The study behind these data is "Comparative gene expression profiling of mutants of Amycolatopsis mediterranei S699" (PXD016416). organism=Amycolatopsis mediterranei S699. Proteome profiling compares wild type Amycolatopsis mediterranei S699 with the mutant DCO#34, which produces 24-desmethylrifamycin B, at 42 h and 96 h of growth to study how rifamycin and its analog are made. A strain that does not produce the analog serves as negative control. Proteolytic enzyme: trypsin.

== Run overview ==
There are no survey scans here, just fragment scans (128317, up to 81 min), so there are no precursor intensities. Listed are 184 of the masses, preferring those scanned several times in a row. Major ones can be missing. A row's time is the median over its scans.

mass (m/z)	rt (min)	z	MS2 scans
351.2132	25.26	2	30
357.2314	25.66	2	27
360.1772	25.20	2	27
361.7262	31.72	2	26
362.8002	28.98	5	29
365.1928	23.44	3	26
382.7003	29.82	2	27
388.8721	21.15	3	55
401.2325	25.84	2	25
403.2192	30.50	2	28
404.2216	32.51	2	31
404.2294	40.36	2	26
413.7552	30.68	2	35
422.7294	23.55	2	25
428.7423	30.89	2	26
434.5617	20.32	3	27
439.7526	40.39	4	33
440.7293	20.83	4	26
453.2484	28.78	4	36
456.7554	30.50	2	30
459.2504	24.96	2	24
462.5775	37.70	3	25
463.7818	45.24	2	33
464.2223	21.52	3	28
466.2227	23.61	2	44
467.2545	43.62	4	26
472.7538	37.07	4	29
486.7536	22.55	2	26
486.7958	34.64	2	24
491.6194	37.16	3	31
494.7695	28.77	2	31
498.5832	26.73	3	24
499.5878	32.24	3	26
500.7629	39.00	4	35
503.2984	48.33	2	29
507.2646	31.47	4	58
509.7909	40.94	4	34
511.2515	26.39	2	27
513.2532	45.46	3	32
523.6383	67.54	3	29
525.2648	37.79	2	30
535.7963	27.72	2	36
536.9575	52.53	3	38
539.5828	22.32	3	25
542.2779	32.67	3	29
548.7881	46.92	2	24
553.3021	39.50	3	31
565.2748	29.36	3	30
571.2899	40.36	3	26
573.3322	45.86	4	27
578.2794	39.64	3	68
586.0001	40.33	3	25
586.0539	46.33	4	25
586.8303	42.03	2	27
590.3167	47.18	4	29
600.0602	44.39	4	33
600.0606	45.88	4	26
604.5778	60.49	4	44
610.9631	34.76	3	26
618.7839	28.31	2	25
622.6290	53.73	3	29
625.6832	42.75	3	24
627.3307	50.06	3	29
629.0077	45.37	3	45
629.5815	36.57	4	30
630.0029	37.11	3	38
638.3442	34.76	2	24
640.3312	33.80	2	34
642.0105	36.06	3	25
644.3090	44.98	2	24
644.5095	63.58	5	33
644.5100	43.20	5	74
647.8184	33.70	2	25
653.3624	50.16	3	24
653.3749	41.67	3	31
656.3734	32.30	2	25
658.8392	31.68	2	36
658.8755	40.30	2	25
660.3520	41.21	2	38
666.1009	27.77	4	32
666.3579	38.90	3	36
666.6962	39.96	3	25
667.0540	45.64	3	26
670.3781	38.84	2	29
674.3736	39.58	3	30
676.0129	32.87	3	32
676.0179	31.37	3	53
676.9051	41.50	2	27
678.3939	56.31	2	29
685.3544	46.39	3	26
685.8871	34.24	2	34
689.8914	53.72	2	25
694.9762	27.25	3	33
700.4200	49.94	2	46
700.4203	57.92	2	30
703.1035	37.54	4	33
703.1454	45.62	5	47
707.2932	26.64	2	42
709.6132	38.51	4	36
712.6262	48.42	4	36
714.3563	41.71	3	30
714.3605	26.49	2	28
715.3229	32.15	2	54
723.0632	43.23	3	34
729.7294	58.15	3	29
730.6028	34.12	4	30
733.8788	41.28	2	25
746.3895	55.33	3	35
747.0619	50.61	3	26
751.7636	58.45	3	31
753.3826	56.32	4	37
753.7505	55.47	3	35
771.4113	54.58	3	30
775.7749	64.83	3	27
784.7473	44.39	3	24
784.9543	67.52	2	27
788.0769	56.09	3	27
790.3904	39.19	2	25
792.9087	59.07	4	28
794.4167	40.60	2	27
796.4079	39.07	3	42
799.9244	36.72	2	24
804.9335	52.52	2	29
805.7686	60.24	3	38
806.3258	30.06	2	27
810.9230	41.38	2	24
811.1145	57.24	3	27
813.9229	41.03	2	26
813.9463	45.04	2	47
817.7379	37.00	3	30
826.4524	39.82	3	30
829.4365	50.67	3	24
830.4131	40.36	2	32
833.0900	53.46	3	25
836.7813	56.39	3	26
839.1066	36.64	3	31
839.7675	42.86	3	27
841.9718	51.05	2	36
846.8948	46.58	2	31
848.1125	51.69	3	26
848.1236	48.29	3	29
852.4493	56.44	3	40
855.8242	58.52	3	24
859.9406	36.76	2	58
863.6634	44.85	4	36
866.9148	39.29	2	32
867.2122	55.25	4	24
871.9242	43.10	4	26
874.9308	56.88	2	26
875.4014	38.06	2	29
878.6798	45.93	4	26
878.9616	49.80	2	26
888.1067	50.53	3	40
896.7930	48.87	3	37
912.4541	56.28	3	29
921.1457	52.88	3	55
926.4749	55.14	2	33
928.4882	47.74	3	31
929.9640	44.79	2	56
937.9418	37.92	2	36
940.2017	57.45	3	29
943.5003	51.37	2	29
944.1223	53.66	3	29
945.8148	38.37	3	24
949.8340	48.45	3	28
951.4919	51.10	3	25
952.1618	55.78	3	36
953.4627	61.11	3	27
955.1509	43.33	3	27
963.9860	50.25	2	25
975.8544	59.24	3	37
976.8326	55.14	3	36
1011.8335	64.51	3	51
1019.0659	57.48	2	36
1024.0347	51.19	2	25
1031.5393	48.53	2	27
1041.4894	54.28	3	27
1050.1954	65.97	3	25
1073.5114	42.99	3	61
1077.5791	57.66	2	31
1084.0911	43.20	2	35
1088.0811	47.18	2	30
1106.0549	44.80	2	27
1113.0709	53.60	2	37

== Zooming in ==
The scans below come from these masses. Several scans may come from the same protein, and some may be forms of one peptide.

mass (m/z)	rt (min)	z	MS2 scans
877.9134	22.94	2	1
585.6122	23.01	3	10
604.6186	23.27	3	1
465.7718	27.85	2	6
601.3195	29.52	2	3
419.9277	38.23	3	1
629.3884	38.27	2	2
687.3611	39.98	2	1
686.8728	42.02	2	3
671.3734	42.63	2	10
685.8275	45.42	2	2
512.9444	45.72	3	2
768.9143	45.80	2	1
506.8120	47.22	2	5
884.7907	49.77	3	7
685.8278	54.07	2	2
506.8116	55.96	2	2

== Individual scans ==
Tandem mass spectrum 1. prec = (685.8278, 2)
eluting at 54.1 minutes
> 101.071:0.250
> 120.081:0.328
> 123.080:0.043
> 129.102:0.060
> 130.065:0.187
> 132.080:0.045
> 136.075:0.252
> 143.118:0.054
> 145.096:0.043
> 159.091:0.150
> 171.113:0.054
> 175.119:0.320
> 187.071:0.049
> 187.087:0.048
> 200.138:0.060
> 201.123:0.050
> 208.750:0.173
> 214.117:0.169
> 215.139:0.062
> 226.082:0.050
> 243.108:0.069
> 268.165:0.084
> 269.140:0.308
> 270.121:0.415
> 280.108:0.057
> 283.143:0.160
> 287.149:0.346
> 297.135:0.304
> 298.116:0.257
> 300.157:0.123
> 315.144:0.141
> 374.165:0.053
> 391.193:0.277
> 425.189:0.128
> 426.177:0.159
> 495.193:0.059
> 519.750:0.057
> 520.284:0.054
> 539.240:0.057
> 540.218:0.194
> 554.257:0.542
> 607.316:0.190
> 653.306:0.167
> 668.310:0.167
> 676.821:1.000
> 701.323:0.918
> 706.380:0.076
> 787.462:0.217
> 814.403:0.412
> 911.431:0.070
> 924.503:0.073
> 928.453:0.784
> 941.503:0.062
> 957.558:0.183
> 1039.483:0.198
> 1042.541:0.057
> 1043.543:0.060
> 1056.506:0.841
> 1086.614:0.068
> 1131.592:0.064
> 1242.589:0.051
Proposed peptides:
1) QWQNLFYSER	0.99
Source protein: Acetolactate synthase (RAM_08560, A0A9R0NT73)
Assigned peaks:
101.07  a_1
120.08  immonium F
136.08  immonium Y
159.09  immonium W
175.12  y_1
243.11  QN internal
287.15  a_2
297.14  b_2-H2O
298.12  b_2-NH3
315.14  b_2
374.17  y_3-NH3
391.19  y_3
425.19  b_3-H2O
426.18  b_3-NH3
519.75  y_8-H2O++
539.24  b_4-H2O
540.22  b_4-NH3
554.26  y_4
653.31  b_5-NH3
676.82  p-H2O++
701.32  y_5
814.40  y_6
911.43  y_7-NH3
928.45  y_7
1039.48  y_8-NH3
1056.51  y_8
1242.59  y_9

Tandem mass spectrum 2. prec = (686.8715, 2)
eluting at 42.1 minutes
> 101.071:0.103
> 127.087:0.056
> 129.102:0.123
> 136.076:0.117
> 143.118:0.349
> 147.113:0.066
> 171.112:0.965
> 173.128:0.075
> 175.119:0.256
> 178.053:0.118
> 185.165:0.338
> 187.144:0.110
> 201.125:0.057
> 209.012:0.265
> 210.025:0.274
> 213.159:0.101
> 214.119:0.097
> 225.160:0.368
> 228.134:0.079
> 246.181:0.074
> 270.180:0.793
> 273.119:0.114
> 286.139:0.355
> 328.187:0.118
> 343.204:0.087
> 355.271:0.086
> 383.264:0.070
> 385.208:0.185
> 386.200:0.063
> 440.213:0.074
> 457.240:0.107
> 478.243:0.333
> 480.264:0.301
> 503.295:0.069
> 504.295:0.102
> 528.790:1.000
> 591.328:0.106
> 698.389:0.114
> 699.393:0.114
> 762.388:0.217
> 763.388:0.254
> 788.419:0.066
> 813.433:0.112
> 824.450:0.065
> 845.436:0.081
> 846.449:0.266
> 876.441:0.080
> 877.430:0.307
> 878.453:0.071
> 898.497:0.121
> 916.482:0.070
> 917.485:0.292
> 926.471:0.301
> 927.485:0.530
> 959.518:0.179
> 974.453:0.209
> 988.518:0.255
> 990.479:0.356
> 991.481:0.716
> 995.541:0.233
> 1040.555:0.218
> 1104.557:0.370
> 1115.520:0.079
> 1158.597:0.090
Proposed peptides:
1) VAVINNGNLGM(+15.99)VR	0.99
Source protein: Acetolactate synthase (RAM_08560, A0A9R0NT73)
Assigned peaks:
143.12  a_2
171.11  b_2
175.12  y_1
270.18  b_3
355.27  a_4
383.26  b_4
478.24  y_4
591.33  y_5
698.39  y_7-CH4SO
762.39  y_7
876.44  y_8
990.48  y_9

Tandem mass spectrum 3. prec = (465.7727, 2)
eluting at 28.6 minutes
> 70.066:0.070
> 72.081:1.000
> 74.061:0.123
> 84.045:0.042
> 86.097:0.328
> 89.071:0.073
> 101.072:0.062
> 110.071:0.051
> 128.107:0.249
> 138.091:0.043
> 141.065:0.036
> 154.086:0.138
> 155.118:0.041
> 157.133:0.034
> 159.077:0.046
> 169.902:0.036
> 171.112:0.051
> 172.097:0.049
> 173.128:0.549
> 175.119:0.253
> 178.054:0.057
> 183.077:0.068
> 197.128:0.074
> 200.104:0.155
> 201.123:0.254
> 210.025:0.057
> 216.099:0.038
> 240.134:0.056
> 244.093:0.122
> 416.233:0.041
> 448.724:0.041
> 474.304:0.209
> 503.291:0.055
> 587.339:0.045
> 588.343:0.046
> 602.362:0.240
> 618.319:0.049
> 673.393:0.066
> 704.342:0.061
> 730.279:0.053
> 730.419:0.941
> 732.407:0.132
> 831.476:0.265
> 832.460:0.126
Proposed peptides:
1) VTGAQSLVR	0.99
Source protein: Acetolactate synthase (RAM_08560, A0A9R0NT73)
Assigned peaks:
72.08  immonium V
74.06  immonium T
84.05  immonium Q-NH3
86.10  immonium L/I
101.07  immonium Q
141.07  TG-H2O internal
159.08  TG internal
173.13  a_2
175.12  y_1
200.10  AQ internal
201.12  b_2
216.10  QS internal
240.13  b_3-H2O
416.23  y_8++
474.30  y_4
602.36  y_5
673.39  y_6
730.42  y_7
831.48  y_8

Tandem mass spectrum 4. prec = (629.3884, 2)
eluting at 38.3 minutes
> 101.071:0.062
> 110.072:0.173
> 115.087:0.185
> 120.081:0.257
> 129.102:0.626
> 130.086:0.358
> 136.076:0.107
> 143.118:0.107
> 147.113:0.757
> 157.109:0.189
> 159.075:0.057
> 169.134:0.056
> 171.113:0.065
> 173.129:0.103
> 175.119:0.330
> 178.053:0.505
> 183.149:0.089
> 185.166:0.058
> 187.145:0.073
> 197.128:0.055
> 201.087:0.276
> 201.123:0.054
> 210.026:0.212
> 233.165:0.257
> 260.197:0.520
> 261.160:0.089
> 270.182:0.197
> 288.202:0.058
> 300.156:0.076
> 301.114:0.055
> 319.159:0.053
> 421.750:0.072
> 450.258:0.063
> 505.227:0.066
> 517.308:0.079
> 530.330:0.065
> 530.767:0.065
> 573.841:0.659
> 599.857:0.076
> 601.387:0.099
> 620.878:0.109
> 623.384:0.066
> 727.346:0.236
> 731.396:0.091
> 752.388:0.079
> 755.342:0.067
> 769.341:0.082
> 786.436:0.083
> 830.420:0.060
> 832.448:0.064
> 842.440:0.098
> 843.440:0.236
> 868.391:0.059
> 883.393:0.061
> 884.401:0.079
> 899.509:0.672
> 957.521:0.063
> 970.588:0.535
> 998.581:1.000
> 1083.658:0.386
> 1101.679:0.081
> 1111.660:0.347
Proposed peptides:
1) RPVLYVGGGVIK	0.99
Source protein: Acetolactate synthase (RAM_08560, A0A9R0NT73)
Assigned peaks:
129.10  y_1-H2O
130.09  y_1-NH3
136.08  immonium Y
147.11  y_1
260.20  y_2
270.18  GVI internal
421.75  b_8++
450.26  b_9++
530.33  y_6
620.88  p-NH3++
899.51  b_9
970.59  a_10
998.58  b_10
1111.66  b_11

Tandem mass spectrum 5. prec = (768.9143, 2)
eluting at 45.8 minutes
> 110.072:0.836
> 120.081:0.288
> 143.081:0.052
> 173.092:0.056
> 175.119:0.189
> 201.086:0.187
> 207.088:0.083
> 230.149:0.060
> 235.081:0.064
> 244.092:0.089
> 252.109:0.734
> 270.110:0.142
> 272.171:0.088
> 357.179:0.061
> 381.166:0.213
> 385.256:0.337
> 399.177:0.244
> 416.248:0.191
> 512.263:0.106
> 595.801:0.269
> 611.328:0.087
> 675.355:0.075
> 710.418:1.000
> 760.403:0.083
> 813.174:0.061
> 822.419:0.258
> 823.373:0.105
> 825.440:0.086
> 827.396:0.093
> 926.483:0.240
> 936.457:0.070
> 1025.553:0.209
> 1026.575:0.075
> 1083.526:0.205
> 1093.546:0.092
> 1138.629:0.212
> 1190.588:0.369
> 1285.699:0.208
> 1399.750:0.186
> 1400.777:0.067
Proposed peptides:
1) HNFLVTDPIDIPR	0.99
Source protein: Acetolactate synthase (RAM_08560, A0A9R0NT73)
Assigned peaks:
110.07  immonium H
120.08  immonium F
175.12  y_1
235.08  b_2-NH3
252.11  b_2
272.17  y_2
381.17  b_3-H2O
385.26  y_3
399.18  b_3
512.26  b_4
611.33  b_5
710.42  y_6
760.40  p-NH3++
825.44  y_7
827.40  b_7
926.48  y_8
1025.55  y_9
1138.63  y_10
1285.70  y_11
1399.75  y_12
Another precursor seems to contribute: EAFPGDVFYLHSR (2+), giving b_2 201.09, y_5 675.36, y_6 822.42, y_9 1093.55, y_10 1190.59

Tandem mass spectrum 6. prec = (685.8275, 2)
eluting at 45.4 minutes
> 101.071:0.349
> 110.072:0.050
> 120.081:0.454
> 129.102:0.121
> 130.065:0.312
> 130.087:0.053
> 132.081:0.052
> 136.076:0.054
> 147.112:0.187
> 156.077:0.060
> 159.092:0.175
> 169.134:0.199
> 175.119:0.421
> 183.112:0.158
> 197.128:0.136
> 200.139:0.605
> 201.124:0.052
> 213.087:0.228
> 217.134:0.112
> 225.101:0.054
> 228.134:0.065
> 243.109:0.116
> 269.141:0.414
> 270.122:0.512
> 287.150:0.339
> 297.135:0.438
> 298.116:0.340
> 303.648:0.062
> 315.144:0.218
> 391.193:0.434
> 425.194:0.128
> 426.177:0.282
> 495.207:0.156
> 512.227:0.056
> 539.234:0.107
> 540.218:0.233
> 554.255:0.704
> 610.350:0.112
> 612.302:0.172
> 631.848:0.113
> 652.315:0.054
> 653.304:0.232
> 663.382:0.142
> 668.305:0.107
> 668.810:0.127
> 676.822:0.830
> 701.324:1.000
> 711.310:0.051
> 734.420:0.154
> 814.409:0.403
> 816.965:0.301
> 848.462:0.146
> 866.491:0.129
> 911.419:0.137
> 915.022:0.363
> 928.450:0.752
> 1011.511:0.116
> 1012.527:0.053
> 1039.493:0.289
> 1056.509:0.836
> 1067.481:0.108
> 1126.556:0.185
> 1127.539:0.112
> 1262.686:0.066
The same precursor as scan 1, but 9 min earlier. Recurring here: that scan's b_2, y_1, y_3, y_4, y_5, y_6, y_7 and y_8.
Proposed peptides:
1) QWQNLFYSER	0.99
Source protein: Acetolactate synthase (RAM_08560, A0A9R0NT73)
Assigned peaks:
101.07  a_1
120.08  immonium F
136.08  immonium Y
159.09  immonium W
175.12  y_1
200.14  NL-CO internal
228.13  NL internal
243.11  QN internal
287.15  a_2
297.14  b_2-H2O
298.12  b_2-NH3
315.14  b_2
391.19  y_3
425.19  b_3-H2O
426.18  b_3-NH3
539.23  b_4-H2O
540.22  b_4-NH3
554.26  y_4
652.32  b_5-H2O
653.30  b_5-NH3
676.82  p-H2O++
701.32  y_5
814.41  y_6
911.42  y_7-NH3
928.45  y_7
1056.51  y_8

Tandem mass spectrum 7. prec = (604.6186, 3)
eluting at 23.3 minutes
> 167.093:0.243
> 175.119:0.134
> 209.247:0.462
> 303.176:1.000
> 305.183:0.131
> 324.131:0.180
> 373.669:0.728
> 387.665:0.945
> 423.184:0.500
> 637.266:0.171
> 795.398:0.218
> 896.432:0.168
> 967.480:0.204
Proposed peptides:
1) H(+57.02)EQGAGHAATGYAQATGK	0.15
2) (+57.02)-HEQGAGHAATGYAQATGK	0.15
3) HE(+57.02)QGAGHAATGYAQATGK	0.10
Source protein: Acetolactate synthase (RAM_08560, A0A9R0NT73), if the peptide is right
Assigned peaks (top candidate):
167.09  a_1
305.18  y_3
324.13  b_2
387.67  b_7++
423.18  b_8++
637.27  b_6
795.40  y_8
967.48  y_10

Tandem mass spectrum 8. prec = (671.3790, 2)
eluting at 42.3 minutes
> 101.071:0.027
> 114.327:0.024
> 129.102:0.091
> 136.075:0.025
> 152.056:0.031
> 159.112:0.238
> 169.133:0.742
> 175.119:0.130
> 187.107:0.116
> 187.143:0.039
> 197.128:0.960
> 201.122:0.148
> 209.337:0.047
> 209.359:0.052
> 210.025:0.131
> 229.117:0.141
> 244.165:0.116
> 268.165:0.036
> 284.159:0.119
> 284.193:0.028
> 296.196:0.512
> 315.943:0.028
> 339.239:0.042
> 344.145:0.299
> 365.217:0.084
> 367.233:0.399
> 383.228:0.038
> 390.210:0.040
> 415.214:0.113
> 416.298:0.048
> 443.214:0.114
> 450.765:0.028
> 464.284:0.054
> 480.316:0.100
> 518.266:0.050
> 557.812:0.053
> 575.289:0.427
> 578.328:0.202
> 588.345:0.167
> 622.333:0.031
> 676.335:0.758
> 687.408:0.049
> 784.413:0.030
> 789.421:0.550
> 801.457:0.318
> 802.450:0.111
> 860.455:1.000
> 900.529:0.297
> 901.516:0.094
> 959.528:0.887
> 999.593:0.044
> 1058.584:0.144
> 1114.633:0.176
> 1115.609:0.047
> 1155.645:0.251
Proposed peptides:
1) SVPVVAITGQQSR	0.99
Source protein: Acetolactate synthase (RAM_08560, A0A9R0NT73)
Assigned peaks:
101.07  immonium Q
159.11  a_2
169.13  VP-CO internal
175.12  y_1
187.11  b_2
197.13  VP internal
284.16  b_3
296.20  VPV internal
365.22  b_4-H2O
367.23  PVVA internal
383.23  b_4
390.21  y_3
464.28  b_5-H2O
480.32  PVVAI internal
518.27  y_4
575.29  y_5
578.33  y_11++
676.34  y_6
789.42  y_7
860.46  y_8
959.53  y_9
1058.58  y_10
1155.65  y_11

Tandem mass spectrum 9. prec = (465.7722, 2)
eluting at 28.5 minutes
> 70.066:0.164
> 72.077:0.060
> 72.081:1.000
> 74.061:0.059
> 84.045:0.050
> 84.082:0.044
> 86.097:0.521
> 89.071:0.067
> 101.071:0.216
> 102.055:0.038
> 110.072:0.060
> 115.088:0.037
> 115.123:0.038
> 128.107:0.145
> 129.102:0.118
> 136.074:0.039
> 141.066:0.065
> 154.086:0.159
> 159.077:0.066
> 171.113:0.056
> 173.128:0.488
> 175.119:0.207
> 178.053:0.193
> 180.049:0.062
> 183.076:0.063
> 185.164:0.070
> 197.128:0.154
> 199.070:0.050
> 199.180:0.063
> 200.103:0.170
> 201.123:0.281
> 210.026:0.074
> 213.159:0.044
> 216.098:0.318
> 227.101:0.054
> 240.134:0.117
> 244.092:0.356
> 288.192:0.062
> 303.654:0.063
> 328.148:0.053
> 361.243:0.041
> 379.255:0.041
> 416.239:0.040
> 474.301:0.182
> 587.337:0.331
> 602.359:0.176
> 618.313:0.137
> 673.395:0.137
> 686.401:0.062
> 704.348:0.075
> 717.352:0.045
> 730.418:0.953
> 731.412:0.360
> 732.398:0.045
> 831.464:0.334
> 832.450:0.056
The same precursor as scan 3 and at about the same time. The peaks in common include that scan's b_2, y_1, y_4, y_5, y_6, y_7, y_8 and y_8++.
Proposed peptides:
1) VTGAQSLVR	0.99
Source protein: Acetolactate synthase (RAM_08560, A0A9R0NT73)
Assigned peaks:
72.08  immonium V
74.06  immonium T
84.05  immonium Q-NH3
86.10  immonium L/I
101.07  immonium Q
141.07  TG-H2O internal
159.08  TG internal
173.13  a_2
175.12  y_1
185.16  LV-CO internal
200.10  AQ internal
201.12  b_2
213.16  LV internal
216.10  QS internal
240.13  b_3-H2O
416.24  y_8++
474.30  y_4
602.36  y_5
673.40  y_6
730.42  y_7
831.46  y_8

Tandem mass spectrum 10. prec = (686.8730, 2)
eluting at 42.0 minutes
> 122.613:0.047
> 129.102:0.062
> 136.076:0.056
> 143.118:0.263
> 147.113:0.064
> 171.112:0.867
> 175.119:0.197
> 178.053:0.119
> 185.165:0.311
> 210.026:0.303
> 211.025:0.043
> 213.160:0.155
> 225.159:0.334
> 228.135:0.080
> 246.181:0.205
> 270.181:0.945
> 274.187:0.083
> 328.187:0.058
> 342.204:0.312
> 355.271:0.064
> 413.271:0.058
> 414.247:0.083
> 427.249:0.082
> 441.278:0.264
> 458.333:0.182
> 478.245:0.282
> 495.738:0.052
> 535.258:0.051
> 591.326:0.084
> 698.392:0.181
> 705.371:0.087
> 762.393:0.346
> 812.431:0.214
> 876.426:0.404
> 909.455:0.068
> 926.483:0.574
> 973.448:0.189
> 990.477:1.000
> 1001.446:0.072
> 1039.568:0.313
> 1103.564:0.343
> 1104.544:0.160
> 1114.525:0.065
Same precursor as scan 2 and at about the same time. Recurring here: that scan's b_2, b_3, y_1, y_4, y_5, y_7, y_8 and y_9.
Proposed peptides:
1) VAVINNGNLGM(+15.99)VR	0.99
Source protein: Acetolactate synthase (RAM_08560, A0A9R0NT73)
Assigned peaks:
143.12  a_2
171.11  b_2
175.12  y_1
185.17  VI-CO internal
213.16  VI internal
228.14  IN internal
270.18  b_3
274.19  y_2
414.25  y_4-CH4SO
478.25  y_4
495.74  y_9++
591.33  y_5
698.39  y_7-CH4SO
705.37  y_6
762.39  y_7
812.43  y_8-CH4SO
876.43  y_8
926.48  y_9-CH4SO
973.45  y_9-NH3
990.48  y_9
1039.57  y_10-CH4SO
1103.56  y_10

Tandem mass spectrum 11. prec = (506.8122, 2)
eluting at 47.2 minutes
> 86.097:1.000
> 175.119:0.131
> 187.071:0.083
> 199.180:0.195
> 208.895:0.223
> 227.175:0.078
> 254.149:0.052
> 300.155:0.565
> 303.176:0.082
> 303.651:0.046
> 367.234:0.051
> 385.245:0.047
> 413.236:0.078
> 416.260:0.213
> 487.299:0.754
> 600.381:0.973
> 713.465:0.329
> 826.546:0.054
Proposed peptides:
1) ADLLIALGAR	0.99
Source protein: Acetolactate synthase (RAM_08560, A0A9R0NT73)
Assigned peaks:
86.10  immonium L/I
175.12  y_1
187.07  b_2
199.18  LL-CO internal
227.18  LL internal
300.16  b_3
303.18  y_3
385.25  a_4
413.24  b_4
416.26  y_4
487.30  y_5
600.38  y_6
713.47  y_7
826.55  y_8

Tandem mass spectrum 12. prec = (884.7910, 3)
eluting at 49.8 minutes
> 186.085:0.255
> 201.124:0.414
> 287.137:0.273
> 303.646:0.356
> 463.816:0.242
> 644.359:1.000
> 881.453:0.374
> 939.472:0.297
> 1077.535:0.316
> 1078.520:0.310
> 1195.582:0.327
Proposed peptides:
1) VTGQLSSFAPDAAIVHADIDPAEISK	0.60
Source protein: Acetolactate synthase (RAM_08560, A0A9R0NT73), if the peptide is right
Assigned peaks:
186.09  GQ internal
201.12  b_2
644.36  y_6
881.45  y_17++
1077.54  y_21++
1195.58  y_11

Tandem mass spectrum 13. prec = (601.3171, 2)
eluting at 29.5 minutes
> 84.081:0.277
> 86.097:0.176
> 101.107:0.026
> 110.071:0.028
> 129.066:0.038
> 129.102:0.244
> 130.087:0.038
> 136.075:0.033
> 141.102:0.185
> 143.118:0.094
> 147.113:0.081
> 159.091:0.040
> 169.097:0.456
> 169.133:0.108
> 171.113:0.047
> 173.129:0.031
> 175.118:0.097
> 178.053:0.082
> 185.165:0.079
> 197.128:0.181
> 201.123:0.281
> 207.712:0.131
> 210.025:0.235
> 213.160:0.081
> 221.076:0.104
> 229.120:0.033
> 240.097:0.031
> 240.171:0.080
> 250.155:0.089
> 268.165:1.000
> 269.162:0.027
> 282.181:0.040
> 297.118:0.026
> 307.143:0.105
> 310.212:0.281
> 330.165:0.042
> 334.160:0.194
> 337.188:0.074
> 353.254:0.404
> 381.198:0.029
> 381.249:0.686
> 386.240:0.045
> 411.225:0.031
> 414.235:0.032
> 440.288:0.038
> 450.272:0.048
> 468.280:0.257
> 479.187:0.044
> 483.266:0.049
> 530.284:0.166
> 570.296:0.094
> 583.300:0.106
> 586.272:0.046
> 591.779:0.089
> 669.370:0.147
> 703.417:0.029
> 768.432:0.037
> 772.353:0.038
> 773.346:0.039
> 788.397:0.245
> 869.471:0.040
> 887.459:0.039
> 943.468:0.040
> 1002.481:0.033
Proposed peptides:
1) KADVPIVGDC(+57.02)K	0.90
Source protein: Acetolactate synthase (RAM_08560, A0A9R0NT73)
Assigned peaks:
84.08  immonium K-NH3
86.10  immonium L/I
101.11  a_1
129.10  y_1-H2O
130.09  y_1-NH3
147.11  y_1
307.14  y_2
386.24  a_4
414.24  b_4
479.19  y_4
788.40  y_7
887.46  y_8
1002.48  y_9

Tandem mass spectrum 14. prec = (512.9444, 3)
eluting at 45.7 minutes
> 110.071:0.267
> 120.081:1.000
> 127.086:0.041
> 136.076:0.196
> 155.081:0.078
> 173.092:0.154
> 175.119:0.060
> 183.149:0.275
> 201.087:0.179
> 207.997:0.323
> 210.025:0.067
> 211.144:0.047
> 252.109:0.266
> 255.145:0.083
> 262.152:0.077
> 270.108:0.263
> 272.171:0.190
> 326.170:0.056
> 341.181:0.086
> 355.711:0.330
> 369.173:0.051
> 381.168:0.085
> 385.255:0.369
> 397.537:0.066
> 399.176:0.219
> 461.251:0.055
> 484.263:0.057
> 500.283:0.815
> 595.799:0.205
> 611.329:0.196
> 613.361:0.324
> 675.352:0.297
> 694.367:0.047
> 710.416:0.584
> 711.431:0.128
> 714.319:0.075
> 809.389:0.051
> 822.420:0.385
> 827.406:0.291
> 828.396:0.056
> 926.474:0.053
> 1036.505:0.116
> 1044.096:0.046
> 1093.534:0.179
Same neutral mass as scan 5, in a different charge state and at about the same time. The peaks in common include that scan's b_2, b_3, b_5, b_7, y_1, y_2, y_3 and y_6.
Proposed peptides:
1) HNFLVTDPIDIPR	0.99
Source protein: Acetolactate synthase (RAM_08560, A0A9R0NT73)
Assigned peaks:
110.07  immonium H
120.08  immonium F
175.12  y_1
183.15  PI-CO internal
211.14  PI internal
252.11  b_2
255.15  y_2-NH3
272.17  y_2
326.17  DPI internal
355.71  y_6++
381.17  b_3-H2O
385.26  y_3
399.18  b_3
500.28  y_4
611.33  b_5
613.36  y_5
694.37  b_6-H2O
710.42  y_6
809.39  b_7-H2O
827.41  b_7

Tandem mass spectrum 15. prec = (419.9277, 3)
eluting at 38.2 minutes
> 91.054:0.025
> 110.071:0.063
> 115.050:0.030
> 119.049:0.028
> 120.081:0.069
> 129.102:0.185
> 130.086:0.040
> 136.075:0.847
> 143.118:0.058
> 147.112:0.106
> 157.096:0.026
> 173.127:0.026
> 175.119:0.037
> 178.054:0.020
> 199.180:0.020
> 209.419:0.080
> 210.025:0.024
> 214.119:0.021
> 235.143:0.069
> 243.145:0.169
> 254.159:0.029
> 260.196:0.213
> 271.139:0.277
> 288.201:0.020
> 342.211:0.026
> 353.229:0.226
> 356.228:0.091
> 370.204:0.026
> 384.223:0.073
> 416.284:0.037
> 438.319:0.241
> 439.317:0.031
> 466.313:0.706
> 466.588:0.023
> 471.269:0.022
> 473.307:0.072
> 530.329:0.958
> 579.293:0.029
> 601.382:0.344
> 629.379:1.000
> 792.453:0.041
Same neutral mass as scan 4, at another charge and at about the same time. Recurring here: scan 4's y_1, y_2 and y_6.
Proposed peptides:
1) RPVLYVGGGVIK	0.99
Source protein: Acetolactate synthase (RAM_08560, A0A9R0NT73)
Assigned peaks:
115.05  GG internal
129.10  y_1-H2O
130.09  y_1-NH3
136.08  immonium Y
147.11  y_1
157.10  VG internal
214.12  VGG internal
254.16  b_2
260.20  y_2
271.14  VGGG internal
353.23  b_3
416.28  y_4
438.32  a_4
466.31  b_4
473.31  y_5
530.33  y_6
601.38  a_5
629.38  b_5
792.45  y_8

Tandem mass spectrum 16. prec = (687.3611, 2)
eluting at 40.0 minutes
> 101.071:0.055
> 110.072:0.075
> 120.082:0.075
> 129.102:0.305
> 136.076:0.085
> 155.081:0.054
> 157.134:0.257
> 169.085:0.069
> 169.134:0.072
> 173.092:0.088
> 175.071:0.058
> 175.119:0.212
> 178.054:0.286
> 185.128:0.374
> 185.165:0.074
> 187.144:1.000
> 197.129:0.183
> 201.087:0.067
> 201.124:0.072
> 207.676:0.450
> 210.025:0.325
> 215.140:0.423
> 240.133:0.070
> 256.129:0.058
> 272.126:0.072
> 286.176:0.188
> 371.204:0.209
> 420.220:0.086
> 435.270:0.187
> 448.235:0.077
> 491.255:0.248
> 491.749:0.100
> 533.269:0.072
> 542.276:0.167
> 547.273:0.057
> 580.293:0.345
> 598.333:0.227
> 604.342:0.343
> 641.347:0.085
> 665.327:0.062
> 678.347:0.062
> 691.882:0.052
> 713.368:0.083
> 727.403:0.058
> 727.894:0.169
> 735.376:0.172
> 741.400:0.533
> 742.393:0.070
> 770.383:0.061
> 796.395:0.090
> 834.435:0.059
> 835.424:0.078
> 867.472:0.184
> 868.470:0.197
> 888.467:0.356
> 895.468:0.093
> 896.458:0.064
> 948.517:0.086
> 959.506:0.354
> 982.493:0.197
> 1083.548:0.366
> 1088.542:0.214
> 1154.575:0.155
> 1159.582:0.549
Proposed peptides:
1) TIAEAFHLASTGR	0.99
Source protein: Acetolactate synthase (RAM_08560, A0A9R0NT73)
Assigned peaks:
110.07  immonium H
120.08  immonium F
157.13  IA-CO internal
173.09  AE-CO internal
175.12  y_1
185.13  IA internal
187.14  a_2
197.13  b_2-H2O
201.09  AE internal
215.14  b_2
272.13  AEA internal
286.18  b_3
371.20  y_7++
420.22  y_4
491.26  y_5
580.29  y_11++
604.34  y_6
741.40  y_7
742.39  a_7
770.38  b_7
888.47  y_8
959.51  y_9
1088.54  y_10
1159.58  y_11

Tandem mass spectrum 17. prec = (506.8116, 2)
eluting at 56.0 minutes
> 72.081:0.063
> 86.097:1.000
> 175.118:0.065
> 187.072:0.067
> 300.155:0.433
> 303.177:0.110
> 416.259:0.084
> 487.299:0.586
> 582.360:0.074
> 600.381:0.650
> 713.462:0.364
The same precursor as scan 11, but 9 min later. Recurring here: that scan's b_2, b_3, y_1, y_3, y_4, y_5, y_6 and y_7.
Proposed peptides:
1) ADLLIALGAR	0.99
Source protein: Acetolactate synthase (RAM_08560, A0A9R0NT73)
Assigned peaks:
86.10  immonium L/I
175.12  y_1
187.07  b_2
300.16  b_3
303.18  y_3
416.26  y_4
487.30  y_5
600.38  y_6
713.46  y_7

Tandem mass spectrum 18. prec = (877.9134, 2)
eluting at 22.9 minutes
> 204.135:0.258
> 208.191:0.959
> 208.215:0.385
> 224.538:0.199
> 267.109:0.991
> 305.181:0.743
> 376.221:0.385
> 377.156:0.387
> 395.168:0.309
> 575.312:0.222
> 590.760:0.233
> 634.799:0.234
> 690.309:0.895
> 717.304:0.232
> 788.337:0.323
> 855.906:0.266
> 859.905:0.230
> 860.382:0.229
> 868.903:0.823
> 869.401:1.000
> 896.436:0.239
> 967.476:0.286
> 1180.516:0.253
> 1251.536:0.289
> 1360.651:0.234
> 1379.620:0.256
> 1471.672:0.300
Proposed peptides:
1) HEQGAGHAATGYAQATGK	0.99
Source protein: Acetolactate synthase (RAM_08560, A0A9R0NT73)
Assigned peaks:
204.14  y_2
267.11  b_2
305.18  y_3
376.22  y_4
377.16  b_3-H2O
395.17  b_3
575.31  y_6
590.76  b_12++
690.31  b_14++
717.30  b_7
788.34  b_8
868.90  p-H2O++
869.40  p-NH3++
896.44  y_9
967.48  y_10
1180.52  b_12
1251.54  b_13
1360.65  y_15
1379.62  b_14
1471.67  y_16-NH3

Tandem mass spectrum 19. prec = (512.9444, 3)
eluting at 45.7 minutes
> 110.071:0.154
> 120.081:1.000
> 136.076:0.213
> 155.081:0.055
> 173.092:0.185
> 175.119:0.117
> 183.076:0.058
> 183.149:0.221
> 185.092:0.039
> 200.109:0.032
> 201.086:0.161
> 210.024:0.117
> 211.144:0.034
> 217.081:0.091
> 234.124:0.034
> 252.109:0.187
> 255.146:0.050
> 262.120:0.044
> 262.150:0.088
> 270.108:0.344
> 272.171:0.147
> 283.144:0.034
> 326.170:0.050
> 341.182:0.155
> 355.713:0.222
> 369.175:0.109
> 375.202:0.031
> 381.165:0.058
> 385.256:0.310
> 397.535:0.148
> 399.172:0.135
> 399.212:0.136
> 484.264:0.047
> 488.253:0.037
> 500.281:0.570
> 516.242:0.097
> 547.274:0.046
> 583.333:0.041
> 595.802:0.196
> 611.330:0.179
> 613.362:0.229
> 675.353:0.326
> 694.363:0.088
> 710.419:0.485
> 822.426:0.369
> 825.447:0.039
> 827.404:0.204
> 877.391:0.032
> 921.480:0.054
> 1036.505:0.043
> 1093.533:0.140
The same precursor as scan 14 and at about the same time. Recurring here: that scan's b_7, y_1, y_2, y_3, y_4, y_5, y_6 and y_6++.
Proposed peptides:
1) HNFLVTDPIDIPR	0.99
Source protein: Acetolactate synthase (RAM_08560, A0A9R0NT73)
Assigned peaks:
110.07  immonium H
120.08  immonium F
175.12  y_1
183.15  PI-CO internal
211.14  PI internal
217.08  TD internal
234.12  NF-CO internal
252.11  b_2
255.15  y_2-NH3
262.12  NF internal
272.17  y_2
326.17  DPI internal
355.71  y_6++
375.20  NFL internal
381.17  b_3-H2O
385.26  y_3
500.28  y_4
583.33  a_5
611.33  b_5
613.36  y_5
694.36  b_6-H2O
710.42  y_6
825.45  y_7
827.40  b_7

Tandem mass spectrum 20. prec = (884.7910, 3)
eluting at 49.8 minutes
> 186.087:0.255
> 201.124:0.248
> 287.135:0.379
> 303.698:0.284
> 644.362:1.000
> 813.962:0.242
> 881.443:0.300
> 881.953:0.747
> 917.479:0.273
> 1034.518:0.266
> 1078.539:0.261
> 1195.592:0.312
Proposed peptides:
1) VTGQLSSFAPDAAIVHADIDPAEISK	0.60
Source protein: Acetolactate synthase (RAM_08560, A0A9R0NT73), if the peptide is right
Assigned peaks:
186.09  GQ internal
201.12  b_2
287.14  TGQ internal
644.36  y_6
881.44  y_17++
881.95  b_18-H2O++
1195.59  y_11

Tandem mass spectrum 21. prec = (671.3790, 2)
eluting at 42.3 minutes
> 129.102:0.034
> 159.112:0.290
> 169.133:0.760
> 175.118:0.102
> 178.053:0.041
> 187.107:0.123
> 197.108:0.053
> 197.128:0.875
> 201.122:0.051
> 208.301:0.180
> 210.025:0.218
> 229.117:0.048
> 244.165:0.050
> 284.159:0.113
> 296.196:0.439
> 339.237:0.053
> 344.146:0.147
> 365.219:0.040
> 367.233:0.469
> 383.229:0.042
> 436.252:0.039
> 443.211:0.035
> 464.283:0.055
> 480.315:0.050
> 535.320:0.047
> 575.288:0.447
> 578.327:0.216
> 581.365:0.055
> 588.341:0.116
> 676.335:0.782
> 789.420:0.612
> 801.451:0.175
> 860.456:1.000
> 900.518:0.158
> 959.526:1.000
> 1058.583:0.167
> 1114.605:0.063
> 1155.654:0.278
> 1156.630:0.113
The same precursor as scan 8 and at about the same time. Shared peaks include scan 8's y_5, y_6, y_7, y_8, y_9, y_10, y_11 and y_11++.
Proposed peptides:
1) SVPVVAITGQQSR	0.99
Source protein: Acetolactate synthase (RAM_08560, A0A9R0NT73)
Assigned peaks:
159.11  a_2
169.13  VP-CO internal
175.12  y_1
187.11  b_2
197.13  VP internal
284.16  b_3
296.20  VPV internal
365.22  b_4-H2O
367.23  PVVA internal
383.23  b_4
464.28  b_5-H2O
480.32  PVVAI internal
535.32  b_6-H2O
575.29  y_5
578.33  y_11++
581.37  PVVAIT internal
676.34  y_6
789.42  y_7
860.46  y_8
959.53  y_9
1058.58  y_10
1155.65  y_11

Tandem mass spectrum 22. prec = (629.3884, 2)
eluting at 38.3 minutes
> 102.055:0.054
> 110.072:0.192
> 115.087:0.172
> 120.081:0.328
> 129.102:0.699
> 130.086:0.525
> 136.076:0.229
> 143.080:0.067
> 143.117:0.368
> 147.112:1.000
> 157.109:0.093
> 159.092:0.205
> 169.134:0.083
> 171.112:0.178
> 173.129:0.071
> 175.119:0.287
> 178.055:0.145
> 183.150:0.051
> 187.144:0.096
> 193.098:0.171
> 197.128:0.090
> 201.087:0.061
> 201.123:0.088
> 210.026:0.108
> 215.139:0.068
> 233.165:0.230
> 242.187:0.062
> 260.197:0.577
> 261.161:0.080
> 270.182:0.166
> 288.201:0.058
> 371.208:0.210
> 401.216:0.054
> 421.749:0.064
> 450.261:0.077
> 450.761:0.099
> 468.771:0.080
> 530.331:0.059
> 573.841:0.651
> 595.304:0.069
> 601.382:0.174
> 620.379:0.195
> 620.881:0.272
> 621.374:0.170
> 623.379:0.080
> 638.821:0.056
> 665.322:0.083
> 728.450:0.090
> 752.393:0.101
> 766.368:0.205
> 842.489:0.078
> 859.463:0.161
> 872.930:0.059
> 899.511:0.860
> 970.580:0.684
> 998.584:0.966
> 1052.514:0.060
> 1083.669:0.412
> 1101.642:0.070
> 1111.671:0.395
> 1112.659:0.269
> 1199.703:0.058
Same precursor as scan 4 and at about the same time. The peaks in common include that scan's b_8++, b_9, b_9++, b_10, b_11, y_1, y_2 and y_6.
Proposed peptides:
1) RPVLYVGGGVIK	0.90
Source protein: Acetolactate synthase (RAM_08560, A0A9R0NT73)
Assigned peaks:
129.10  y_1-H2O
130.09  y_1-NH3
136.08  immonium Y
147.11  y_1
169.13  PV-CO internal
197.13  PV internal
242.19  y_2-H2O
260.20  y_2
270.18  GVI internal
421.75  b_8++
450.26  b_9++
530.33  y_6
620.38  p-H2O++
620.88  p-NH3++
728.45  b_6
842.49  b_8
899.51  b_9
970.58  a_10
998.58  b_10
1083.67  a_11
1111.67  b_11

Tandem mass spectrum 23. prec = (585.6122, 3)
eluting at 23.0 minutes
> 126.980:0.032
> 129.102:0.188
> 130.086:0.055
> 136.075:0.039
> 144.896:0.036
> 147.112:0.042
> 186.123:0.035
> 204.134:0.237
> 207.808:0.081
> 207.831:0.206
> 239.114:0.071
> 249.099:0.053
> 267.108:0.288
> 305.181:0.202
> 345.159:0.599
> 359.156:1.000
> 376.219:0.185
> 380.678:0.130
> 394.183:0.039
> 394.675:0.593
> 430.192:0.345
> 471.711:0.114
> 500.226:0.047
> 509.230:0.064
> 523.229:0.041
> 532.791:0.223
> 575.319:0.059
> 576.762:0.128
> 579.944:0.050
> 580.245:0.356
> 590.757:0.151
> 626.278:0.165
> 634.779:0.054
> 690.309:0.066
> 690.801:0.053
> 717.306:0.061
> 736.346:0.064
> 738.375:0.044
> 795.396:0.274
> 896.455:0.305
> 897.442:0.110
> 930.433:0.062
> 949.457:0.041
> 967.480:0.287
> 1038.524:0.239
The same neutral mass as scan 18, at another charge and at about the same time. The peaks in common include scan 18's b_12++, b_14++, y_2, y_3, y_4, y_6, y_9 and y_10.
Proposed peptides:
1) HEQGAGHAATGYAQATGK	0.99
Source protein: Acetolactate synthase (RAM_08560, A0A9R0NT73)
Assigned peaks:
129.10  y_1-H2O
130.09  y_1-NH3
136.08  immonium Y
147.11  y_1
186.12  y_2-H2O
204.13  y_2
239.11  a_2
249.10  b_2-H2O
267.11  b_2
305.18  y_3
359.16  b_7++
376.22  y_4
394.68  b_8++
430.19  b_9++
471.71  b_10-H2O++
500.23  b_11-H2O++
509.23  b_11++
523.23  b_5
575.32  y_6
579.94  p-NH3+++
580.25  b_6
590.76  b_12++
626.28  b_13++
690.31  b_14++
717.31  b_7
736.35  y_16-NH3++
738.38  y_7
795.40  y_8
896.46  y_9
967.48  y_10
1038.52  y_11

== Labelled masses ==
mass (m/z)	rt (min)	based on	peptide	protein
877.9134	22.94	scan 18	HEQGAGHAATGYAQATGK	Acetolactate synthase (A0A9R0NT73)
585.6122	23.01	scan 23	HEQGAGHAATGYAQATGK	Acetolactate synthase (A0A9R0NT73)
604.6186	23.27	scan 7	H(+57.02)EQGAGHAATGYAQATGK (only a guess)	Acetolactate synthase (A0A9R0NT73), if the peptide is right
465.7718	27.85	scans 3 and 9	VTGAQSLVR	Acetolactate synthase (A0A9R0NT73)
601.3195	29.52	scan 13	KADVPIVGDC(+57.02)K	Acetolactate synthase (A0A9R0NT73)
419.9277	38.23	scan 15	RPVLYVGGGVIK	Acetolactate synthase (A0A9R0NT73)
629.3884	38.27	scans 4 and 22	RPVLYVGGGVIK	Acetolactate synthase (A0A9R0NT73)
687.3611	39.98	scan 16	TIAEAFHLASTGR	Acetolactate synthase (A0A9R0NT73)
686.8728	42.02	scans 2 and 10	VAVINNGNLGM(+15.99)VR	Acetolactate synthase (A0A9R0NT73)
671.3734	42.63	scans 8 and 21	SVPVVAITGQQSR	Acetolactate synthase (A0A9R0NT73)
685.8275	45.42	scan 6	QWQNLFYSER	Acetolactate synthase (A0A9R0NT73)
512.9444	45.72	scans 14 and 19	HNFLVTDPIDIPR	Acetolactate synthase (A0A9R0NT73)
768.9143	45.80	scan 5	HNFLVTDPIDIPR	Acetolactate synthase (A0A9R0NT73)
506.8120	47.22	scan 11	ADLLIALGAR	Acetolactate synthase (A0A9R0NT73)
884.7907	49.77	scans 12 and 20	VTGQLSSFAPDAAIVHADIDPAEISK (uncertain)	Acetolactate synthase (A0A9R0NT73), if the peptide is right
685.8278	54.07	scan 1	QWQNLFYSER	Acetolactate synthase (A0A9R0NT73)
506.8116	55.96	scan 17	ADLLIALGAR	Acetolactate synthase (A0A9R0NT73)

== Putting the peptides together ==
- Scans 1, 2, 3, 4, 5, 6, 8, 9, 10, 11, 13, 14, 15, 16, 17, 18, 19, 21, 22 and 23: 10 peptides of Acetolactate synthase (RAM_08560, A0A9R0NT73). These scans cover residues 3-11, 49-66, 92-104, 127-152, 205-216, 270-279, 312-322 and 468-490 of its 598 residues. Scans 7, 12 and 20 may belong here too.